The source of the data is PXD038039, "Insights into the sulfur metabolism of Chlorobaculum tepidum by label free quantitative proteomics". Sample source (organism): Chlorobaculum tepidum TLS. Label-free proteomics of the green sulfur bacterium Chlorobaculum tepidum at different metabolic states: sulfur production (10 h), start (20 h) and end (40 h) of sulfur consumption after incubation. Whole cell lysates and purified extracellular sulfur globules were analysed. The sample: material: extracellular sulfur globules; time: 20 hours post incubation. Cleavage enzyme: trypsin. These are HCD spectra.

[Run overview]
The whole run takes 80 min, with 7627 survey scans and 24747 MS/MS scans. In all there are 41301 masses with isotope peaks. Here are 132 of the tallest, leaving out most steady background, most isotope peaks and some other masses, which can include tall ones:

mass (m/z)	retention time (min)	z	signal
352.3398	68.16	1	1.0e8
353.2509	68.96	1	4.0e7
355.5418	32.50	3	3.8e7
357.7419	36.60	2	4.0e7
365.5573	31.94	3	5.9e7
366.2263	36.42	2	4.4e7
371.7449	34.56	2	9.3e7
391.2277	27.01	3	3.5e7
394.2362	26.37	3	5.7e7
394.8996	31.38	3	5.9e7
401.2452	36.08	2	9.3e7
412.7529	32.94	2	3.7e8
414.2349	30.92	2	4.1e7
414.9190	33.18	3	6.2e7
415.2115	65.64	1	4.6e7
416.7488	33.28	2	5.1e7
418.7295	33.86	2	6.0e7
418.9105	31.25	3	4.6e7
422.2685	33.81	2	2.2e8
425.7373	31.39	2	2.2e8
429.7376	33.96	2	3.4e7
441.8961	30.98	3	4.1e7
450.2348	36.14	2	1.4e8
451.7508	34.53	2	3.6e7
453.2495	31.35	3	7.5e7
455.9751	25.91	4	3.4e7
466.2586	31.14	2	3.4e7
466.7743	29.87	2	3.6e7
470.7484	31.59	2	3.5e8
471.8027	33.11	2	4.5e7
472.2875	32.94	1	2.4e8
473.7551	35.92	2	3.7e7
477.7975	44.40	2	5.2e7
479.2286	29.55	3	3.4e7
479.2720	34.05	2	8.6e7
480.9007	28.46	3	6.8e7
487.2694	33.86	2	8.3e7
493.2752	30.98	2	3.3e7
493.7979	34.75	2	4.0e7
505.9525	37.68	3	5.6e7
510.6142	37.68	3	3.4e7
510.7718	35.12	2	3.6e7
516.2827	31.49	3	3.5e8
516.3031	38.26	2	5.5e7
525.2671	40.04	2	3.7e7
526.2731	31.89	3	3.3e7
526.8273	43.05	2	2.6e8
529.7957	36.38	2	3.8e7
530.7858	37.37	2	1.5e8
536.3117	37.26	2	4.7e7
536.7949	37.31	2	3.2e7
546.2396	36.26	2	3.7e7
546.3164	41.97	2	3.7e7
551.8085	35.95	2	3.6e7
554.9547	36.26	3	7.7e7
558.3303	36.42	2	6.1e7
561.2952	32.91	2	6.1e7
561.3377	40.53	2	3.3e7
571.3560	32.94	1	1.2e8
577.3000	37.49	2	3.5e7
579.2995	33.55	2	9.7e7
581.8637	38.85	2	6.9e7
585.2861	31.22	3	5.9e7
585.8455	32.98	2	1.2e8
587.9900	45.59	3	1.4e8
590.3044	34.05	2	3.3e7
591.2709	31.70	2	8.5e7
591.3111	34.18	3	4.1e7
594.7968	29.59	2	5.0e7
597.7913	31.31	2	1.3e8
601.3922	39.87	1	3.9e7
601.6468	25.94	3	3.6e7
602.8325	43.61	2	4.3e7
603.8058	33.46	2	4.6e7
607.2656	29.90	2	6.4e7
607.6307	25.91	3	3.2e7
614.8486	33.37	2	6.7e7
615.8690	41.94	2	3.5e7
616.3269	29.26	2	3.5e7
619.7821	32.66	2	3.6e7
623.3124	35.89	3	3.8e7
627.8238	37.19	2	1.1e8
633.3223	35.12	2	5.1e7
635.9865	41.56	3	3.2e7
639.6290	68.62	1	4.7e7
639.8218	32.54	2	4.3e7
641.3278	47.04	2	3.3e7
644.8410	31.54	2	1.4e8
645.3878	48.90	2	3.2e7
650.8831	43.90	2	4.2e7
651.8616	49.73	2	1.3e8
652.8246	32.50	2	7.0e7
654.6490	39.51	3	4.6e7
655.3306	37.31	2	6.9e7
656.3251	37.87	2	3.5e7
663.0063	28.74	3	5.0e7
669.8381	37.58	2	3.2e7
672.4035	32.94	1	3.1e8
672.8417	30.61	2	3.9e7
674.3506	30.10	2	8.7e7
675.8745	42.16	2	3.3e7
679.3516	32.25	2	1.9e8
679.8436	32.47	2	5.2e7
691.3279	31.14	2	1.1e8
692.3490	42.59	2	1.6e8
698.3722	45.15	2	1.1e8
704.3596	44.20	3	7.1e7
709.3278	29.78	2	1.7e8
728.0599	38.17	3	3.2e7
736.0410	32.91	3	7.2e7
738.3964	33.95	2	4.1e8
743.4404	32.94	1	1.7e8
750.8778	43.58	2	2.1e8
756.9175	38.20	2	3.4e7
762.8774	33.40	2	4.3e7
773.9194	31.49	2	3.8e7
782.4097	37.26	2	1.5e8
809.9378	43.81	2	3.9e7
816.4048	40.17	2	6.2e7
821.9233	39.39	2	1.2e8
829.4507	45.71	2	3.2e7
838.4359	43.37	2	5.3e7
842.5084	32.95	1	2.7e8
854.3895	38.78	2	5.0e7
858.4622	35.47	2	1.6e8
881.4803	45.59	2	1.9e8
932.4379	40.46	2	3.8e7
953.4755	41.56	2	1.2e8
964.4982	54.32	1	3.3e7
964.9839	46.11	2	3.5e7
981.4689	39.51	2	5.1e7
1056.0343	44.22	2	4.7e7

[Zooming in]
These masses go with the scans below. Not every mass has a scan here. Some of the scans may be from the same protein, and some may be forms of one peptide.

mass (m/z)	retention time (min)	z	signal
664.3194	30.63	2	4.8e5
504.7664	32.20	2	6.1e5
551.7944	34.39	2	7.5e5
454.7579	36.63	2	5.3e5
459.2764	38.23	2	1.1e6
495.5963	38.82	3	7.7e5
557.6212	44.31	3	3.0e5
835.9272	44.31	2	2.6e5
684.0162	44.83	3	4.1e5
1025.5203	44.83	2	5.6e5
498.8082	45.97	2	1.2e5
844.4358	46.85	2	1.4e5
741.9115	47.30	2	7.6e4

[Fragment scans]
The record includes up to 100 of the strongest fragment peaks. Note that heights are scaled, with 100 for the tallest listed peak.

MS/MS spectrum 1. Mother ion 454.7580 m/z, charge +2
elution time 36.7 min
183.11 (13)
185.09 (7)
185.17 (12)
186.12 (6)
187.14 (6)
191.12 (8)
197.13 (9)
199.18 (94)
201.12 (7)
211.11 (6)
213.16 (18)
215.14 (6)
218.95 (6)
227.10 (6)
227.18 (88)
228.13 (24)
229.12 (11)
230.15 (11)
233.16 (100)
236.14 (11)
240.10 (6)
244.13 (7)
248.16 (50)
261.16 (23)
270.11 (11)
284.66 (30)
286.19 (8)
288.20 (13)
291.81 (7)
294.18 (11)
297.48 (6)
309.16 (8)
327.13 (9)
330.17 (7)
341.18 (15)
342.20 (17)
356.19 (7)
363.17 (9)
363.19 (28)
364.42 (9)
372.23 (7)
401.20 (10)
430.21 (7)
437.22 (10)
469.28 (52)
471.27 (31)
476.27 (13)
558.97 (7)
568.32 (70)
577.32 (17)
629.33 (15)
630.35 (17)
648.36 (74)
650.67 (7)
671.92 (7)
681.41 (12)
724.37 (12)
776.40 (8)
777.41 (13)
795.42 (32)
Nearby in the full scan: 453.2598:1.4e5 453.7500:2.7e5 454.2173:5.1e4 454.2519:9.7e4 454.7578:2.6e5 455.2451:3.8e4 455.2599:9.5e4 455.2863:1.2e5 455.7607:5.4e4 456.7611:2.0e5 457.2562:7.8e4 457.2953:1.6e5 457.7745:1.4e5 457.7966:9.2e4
Candidates, best first:
1. LFATLDTK, probability 0.99
From: GTPase HflX (hflX, Q8KCN0)
Annotated peaks: 230.15 (y2-H2O) | 233.16 (a2) | 248.16 (y2) | 261.16 (b2) | 330.17 (int(TLD)) | 363.19 (y3) | 401.20 (int(ATLD)) | 476.27 (y4) | 577.32 (y5) | 630.35 (y6-H2O) | 648.36 (y6) | 777.41 (y7-H2O) | 795.42 (y7)

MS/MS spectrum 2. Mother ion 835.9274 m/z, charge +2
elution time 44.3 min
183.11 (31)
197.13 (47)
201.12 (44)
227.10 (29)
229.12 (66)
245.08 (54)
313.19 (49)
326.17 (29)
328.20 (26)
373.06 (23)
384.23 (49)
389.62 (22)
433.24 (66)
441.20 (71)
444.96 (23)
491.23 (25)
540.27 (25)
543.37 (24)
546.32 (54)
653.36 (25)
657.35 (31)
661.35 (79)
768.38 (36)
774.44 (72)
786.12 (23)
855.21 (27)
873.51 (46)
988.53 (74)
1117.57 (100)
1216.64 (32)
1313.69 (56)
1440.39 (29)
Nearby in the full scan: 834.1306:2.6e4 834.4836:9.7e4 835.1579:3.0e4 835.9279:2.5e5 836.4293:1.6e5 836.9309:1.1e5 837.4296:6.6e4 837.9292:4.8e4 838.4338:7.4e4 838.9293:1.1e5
Candidates, best first:
1. LDEPVEDVIDLSQAK, probability 0.99
From: Long-chain-fatty-acid--CoA ligase, putative (CT1156, Q8KD98)
Annotated peaks: 197.13 (int(PV)) | 201.12 (a2) | 227.10 (int(EP)) | 229.12 (b2) | 245.08 (int(DE)) | 326.17 (int(EPV)) | 328.20 (y3-H2O) | 433.24 (y4) | 441.20 (int(DEPV)) | 540.27 (int(PVEDV)) | 546.32 (y5) | 657.35 (y12²⁺) | 661.35 (y6) | 774.44 (y7) | 873.51 (y8) | 988.53 (y9) | 1117.57 (y10) | 1216.64 (y11) | 1313.69 (y12)

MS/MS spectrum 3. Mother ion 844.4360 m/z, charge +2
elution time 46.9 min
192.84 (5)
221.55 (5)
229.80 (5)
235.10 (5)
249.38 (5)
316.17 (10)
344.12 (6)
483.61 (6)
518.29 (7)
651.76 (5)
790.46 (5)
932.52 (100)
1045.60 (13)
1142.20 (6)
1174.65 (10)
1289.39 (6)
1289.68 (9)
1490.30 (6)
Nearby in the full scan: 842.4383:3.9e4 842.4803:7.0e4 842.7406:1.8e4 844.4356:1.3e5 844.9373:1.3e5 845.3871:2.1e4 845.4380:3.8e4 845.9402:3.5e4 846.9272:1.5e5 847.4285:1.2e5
Candidates, best first:
1. GINNDEIPAFVELTR, probability 0.90
From: GTP 3',8-cyclase (moaA, P59038)
Annotated peaks: 316.17 (int(PAF)) | 344.12 (int(NND)) | 518.29 (y4) | 932.52 (y8) | 1045.60 (y9) | 1174.65 (y10) | 1289.68 (y11)

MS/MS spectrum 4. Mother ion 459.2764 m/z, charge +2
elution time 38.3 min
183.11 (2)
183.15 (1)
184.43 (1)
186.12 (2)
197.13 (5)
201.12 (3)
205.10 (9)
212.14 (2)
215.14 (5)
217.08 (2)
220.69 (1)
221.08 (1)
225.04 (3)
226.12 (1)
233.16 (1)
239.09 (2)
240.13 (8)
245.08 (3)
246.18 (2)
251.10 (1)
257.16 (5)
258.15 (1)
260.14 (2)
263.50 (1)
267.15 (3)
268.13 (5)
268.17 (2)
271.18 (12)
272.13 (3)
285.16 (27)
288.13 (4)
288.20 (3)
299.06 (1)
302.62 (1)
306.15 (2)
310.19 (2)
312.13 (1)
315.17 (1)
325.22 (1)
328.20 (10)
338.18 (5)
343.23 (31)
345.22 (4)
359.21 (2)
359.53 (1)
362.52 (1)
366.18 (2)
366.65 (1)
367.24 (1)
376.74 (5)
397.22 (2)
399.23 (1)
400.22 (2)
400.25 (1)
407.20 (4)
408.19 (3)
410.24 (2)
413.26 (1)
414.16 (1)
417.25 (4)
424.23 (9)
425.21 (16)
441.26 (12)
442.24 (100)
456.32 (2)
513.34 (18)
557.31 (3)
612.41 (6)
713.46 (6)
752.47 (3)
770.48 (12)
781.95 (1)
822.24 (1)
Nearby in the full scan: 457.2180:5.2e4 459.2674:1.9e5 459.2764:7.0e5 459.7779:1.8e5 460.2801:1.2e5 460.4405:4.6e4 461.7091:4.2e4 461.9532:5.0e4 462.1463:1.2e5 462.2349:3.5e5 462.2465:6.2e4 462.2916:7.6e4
Candidates, best first:
1. FGTVGLPVK, probability 0.99
From: Long-chain-fatty-acid--CoA ligase, putative (CT1156, Q8KD98)
Annotated peaks: 205.10 (b2) | 240.13 (int(GTV-H2O)) | 246.18 (y2) | 258.15 (int(GTV)) | 268.17 (int(GLP)) | 288.13 (b3-H2O) | 306.15 (b3) | 315.17 (int(GTVG)) | 325.22 (y3-H2O) | 343.23 (y3) | 367.24 (int(VGLP)) | 376.74 (y8-H2O²⁺) | 456.32 (y4) | 513.34 (y5) | 557.31 (b6-H2O) | 612.41 (y6) | 713.46 (y7) | 752.47 (y8-H2O) | 770.48 (y8)

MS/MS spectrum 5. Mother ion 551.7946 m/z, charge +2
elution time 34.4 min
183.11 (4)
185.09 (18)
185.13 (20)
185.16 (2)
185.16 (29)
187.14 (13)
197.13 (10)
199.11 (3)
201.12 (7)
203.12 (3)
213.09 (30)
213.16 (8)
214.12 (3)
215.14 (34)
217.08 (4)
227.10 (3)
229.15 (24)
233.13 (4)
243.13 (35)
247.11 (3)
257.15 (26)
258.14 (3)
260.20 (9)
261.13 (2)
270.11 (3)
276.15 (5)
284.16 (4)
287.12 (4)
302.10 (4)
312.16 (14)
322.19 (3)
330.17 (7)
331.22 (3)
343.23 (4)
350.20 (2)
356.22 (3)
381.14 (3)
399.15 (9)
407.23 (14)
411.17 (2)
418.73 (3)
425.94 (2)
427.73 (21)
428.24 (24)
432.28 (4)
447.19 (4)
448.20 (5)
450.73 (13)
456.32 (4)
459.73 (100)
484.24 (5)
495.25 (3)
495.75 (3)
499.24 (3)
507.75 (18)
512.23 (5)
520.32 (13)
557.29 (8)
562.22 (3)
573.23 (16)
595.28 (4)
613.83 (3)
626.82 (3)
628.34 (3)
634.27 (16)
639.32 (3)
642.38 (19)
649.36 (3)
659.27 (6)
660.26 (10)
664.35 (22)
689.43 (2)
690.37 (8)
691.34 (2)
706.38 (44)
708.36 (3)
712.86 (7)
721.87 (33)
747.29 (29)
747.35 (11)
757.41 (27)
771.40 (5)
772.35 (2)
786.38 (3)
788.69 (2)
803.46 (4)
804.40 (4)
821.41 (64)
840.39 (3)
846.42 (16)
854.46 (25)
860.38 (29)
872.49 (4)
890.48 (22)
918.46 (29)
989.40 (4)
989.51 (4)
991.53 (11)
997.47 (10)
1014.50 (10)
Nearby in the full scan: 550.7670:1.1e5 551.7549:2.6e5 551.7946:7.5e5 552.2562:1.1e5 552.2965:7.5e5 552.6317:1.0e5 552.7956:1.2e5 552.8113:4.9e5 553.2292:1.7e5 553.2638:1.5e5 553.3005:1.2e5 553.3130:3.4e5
Candidates, best first:
1. IAPDGEIM[+15.9949]LK, probability 0.99
From: Long-chain-fatty-acid--CoA ligase, putative (CT1156, Q8KD98)
Annotated peaks: 185.13 (b2) | 260.20 (y2) | 270.11 (int(PDG)) | 302.10 (int(DGE)) | 343.23 (y3-CH4SO) | 399.15 (int(PDGE)) | 407.23 (y3) | 427.73 (y8-CH4SO²⁺) | 447.19 (int(GEIM[+15.9949])) | 450.73 (y8-H2O²⁺) | 456.32 (y4-CH4SO) | 459.73 (y8²⁺) | 495.25 (y9²⁺) | 495.75 (y9²⁺+i) | 512.23 (int(PDGEI)) | 520.32 (y4) | 642.38 (y6-CH4SO) | 649.36 (y5) | 659.27 (int(PDGEIM[+15.9949])) | 706.38 (y6) | 757.41 (y7-CH4SO) | 821.41 (y7) | 854.46 (y8-CH4SO) | 918.46 (y8) | 989.51 (y9)

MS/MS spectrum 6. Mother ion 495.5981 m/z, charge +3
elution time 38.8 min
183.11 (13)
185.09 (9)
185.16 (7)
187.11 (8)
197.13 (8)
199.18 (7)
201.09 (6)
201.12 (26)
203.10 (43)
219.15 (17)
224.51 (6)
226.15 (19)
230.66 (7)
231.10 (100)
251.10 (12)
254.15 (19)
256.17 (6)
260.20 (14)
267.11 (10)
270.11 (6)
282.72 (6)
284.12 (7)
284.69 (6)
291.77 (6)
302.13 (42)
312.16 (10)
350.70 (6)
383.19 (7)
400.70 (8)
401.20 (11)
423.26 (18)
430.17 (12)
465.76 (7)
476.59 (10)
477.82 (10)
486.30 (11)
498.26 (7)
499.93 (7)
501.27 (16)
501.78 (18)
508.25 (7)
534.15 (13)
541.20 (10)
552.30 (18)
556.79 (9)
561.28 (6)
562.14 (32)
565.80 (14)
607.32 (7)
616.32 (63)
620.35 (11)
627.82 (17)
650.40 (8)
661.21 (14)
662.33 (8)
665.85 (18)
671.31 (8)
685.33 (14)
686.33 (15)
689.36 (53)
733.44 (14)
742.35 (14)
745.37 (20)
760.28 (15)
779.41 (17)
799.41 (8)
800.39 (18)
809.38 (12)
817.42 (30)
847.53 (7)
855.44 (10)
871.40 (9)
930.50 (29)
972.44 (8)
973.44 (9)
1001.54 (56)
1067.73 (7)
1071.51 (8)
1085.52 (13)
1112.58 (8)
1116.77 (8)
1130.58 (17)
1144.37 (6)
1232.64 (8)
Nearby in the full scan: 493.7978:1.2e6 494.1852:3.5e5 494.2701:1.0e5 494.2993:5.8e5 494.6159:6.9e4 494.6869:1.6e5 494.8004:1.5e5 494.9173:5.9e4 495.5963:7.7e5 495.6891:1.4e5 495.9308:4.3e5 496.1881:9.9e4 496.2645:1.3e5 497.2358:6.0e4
Candidates, best first:
1. GPVTEALQHEYLK, probability 0.99
From: Branched-chain-amino-acid aminotransferase (ilvE, Q8KC21)
Annotated peaks: 226.15 (a3) | 254.15 (b3) | 260.20 (y2) | 284.12 (int(TEA-H2O)) | 302.13 (int(TEA)) | 400.70 (y6-NH3²⁺) | 401.20 (int(VTEA)) | 423.26 (y3) | 430.17 (int(HEY)) | 465.76 (y7²⁺) | 476.59 (y12³⁺) | 498.26 (int(PVTEA)) | 501.27 (y8²⁺) | 501.78 (y8²⁺+i) | 508.25 (int(LQHE)) | 552.30 (y4) | 556.79 (y9-H2O²⁺) | 565.80 (y9²⁺) | 607.32 (y10-H2O²⁺) | 616.32 (y10²⁺) | 665.85 (y11²⁺) | 689.36 (y5) | 799.41 (y6-H2O) | 800.39 (y6-NH3) | 817.42 (y6) | 930.50 (y7) | 1001.54 (y8) | 1112.58 (y9-H2O) | 1130.58 (y9)

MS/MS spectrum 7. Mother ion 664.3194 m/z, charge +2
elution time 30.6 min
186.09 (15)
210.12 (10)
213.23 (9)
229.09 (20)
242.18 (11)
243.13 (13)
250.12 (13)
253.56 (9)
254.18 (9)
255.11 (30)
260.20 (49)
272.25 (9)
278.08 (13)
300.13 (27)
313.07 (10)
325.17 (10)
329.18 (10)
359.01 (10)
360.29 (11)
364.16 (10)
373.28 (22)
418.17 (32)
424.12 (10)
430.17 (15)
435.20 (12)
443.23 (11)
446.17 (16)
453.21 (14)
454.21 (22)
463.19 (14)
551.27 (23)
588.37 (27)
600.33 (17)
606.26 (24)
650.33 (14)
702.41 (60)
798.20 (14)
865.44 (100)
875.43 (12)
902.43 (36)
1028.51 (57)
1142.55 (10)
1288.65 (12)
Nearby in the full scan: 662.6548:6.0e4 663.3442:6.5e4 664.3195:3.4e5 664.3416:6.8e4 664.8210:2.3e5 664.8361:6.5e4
Candidates, best first:
1. AGGNYM[+31.9898]NSQLIK, probability 0.90
From: Branched-chain-amino-acid aminotransferase (ilvE, Q8KC21)
Annotated peaks: 186.09 (b3) | 229.09 (int(GGN)) | 242.18 (y2-H2O) | 260.20 (y2) | 278.08 (int(M[+31.9898]N)) | 300.13 (b4) | 329.18 (int(SQL)) | 373.28 (y3) | 435.20 (a5) | 443.23 (int(NSQL)) | 446.17 (b5-NH3) | 463.19 (b5) | 588.37 (y5) | 702.41 (y6) | 865.44 (y7) | 1028.51 (y8) | 1142.55 (y9)

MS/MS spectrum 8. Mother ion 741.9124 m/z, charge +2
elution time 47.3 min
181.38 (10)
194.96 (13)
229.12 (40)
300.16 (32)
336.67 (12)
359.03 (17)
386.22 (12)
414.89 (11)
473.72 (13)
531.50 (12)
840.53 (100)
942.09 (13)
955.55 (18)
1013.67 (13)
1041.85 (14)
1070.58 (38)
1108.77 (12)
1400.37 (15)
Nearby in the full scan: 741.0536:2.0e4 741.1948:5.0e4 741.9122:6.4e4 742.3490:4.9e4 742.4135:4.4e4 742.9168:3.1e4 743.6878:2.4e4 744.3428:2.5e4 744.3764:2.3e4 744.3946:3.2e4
Candidates, best first:
1. IDALDDPAILTGLR, probability 0.90
From: GTPase HflX (hflX, Q8KCN0)
Annotated peaks: 229.12 (b2) | 300.16 (b3) | 840.53 (y8) | 955.55 (y9) | 1070.58 (y10)

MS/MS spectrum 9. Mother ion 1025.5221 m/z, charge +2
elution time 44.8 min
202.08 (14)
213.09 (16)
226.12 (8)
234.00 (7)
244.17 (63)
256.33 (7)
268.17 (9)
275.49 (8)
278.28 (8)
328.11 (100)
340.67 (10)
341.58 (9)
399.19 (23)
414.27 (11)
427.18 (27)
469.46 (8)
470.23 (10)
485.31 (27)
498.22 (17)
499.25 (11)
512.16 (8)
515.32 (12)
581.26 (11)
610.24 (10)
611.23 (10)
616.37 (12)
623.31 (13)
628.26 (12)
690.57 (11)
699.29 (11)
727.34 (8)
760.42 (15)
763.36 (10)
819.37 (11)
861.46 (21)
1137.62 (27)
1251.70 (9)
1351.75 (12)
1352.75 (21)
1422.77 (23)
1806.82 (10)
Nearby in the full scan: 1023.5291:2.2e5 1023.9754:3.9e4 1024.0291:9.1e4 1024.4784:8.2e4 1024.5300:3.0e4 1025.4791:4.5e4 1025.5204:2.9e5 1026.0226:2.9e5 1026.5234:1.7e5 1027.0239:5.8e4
Candidates, best first:
1. SNPDDVATLIYTSGTTGLPK, probability 0.99
From: Long-chain-fatty-acid--CoA ligase, putative (CT1156, Q8KD98)
Annotated peaks: 202.08 (b2) | 244.17 (y2) | 268.17 (int(GLP)) | 328.11 (int(PDD)) | 414.27 (y4) | 427.18 (int(PDDV)) | 498.22 (int(PDDVA)) | 512.16 (b5-NH3) | 515.32 (y5) | 610.24 (b6-H2O) | 611.23 (b6-NH3) | 616.37 (y6) | 628.26 (b6) | 699.29 (b7) | 760.42 (y8) | 861.46 (y9) | 1137.62 (y11) | 1351.75 (y13) | 1422.77 (y14)

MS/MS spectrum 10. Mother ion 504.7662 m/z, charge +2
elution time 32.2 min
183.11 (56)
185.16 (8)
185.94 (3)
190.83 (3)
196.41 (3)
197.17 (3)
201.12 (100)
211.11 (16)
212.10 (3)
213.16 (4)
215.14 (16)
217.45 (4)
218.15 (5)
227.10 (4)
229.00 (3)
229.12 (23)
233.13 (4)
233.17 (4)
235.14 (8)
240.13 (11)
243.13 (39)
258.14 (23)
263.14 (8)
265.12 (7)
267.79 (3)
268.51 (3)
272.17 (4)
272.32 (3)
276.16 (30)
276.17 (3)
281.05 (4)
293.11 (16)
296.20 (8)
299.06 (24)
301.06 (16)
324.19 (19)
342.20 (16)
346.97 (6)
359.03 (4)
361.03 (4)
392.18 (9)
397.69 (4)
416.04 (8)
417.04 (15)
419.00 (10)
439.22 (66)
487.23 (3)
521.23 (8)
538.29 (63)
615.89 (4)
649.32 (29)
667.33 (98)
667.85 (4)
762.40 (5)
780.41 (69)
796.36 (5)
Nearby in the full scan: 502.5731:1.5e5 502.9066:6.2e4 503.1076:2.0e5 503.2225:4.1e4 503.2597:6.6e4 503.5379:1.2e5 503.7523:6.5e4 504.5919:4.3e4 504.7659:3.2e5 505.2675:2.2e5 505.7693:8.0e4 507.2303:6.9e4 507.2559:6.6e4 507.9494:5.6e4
Candidates, best first:
1. EVIEVYEK, probability 0.99
From: Long-chain-fatty-acid--CoA ligase, putative (CT1156, Q8KD98)
Annotated peaks: 185.16 (int(VI-CO)) | 201.12 (a2) | 211.11 (b2-H2O) | 213.16 (int(VI)) | 215.14 (int(IE-CO)) | 229.12 (b2) | 235.14 (int(VY-CO)) | 243.13 (int(IE)) | 258.14 (y2-H2O) | 263.14 (int(VY)) | 265.12 (int(YE-CO)) | 276.16 (y2) | 293.11 (int(YE)) | 324.19 (b3-H2O) | 342.20 (b3) | 392.18 (int(EVY)) | 439.22 (y3) | 521.23 (int(EVYE)) | 538.29 (y4) | 649.32 (y5-H2O) | 667.33 (y5) | 762.40 (y6-H2O) | 780.41 (y6)

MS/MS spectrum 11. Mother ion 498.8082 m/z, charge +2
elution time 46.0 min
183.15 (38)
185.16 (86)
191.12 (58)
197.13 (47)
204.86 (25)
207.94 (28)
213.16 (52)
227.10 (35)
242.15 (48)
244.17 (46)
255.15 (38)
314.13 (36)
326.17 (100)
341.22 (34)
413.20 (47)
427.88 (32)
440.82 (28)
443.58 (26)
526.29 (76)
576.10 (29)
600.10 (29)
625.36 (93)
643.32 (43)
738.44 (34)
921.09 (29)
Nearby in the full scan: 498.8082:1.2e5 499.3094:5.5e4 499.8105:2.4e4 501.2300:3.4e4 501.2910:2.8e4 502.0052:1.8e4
Candidates, best first: unassigned

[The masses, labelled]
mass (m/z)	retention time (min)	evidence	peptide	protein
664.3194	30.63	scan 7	AGGNYM[+31.9898]NSQLIK	ilvE
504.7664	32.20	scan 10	EVIEVYEK	Long-chain-fatty-acid--CoA ligase, putative (Q8KD98)
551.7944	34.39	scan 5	IAPDGEIM[+15.9949]LK	Long-chain-fatty-acid--CoA ligase, putative (Q8KD98)
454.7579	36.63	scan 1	LFATLDTK	hflX
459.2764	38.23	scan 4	FGTVGLPVK	Long-chain-fatty-acid--CoA ligase, putative (Q8KD98)
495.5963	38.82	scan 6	GPVTEALQHEYLK	ilvE
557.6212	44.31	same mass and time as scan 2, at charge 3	LDEPVEDVIDLSQAK	Long-chain-fatty-acid--CoA ligase, putative (Q8KD98)
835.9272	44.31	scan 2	LDEPVEDVIDLSQAK	Long-chain-fatty-acid--CoA ligase, putative (Q8KD98)
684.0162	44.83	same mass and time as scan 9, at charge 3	SNPDDVATLIYTSGTTGLPK	Long-chain-fatty-acid--CoA ligase, putative (Q8KD98)
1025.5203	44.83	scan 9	SNPDDVATLIYTSGTTGLPK	Long-chain-fatty-acid--CoA ligase, putative (Q8KD98)
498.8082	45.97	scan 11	not assigned	-
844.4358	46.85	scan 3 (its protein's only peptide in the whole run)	GINNDEIPAFVELTR	moaA (rests on one peptide)
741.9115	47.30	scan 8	IDALDDPAILTGLR	hflX

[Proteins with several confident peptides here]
- Scans 1 and 8: 2 peptides of GTPase HflX (hflX, Q8KCN0). These scans cover residues 233-240 and 324-337 of its 441 residues.
- Scans 2, 4, 5, 9 and 10: 5 peptides of Long-chain-fatty-acid--CoA ligase, putative (CT1156, Q8KD98). These scans cover residues 187-201, 220-239, 437-445, 451-460 and 577-584 of its 649 residues.
- Scans 6 and 7: 2 peptides of Branched-chain-amino-acid aminotransferase (ilvE, Q8KC21). These scans cover residues 158-169 and 276-288 of its 303 residues.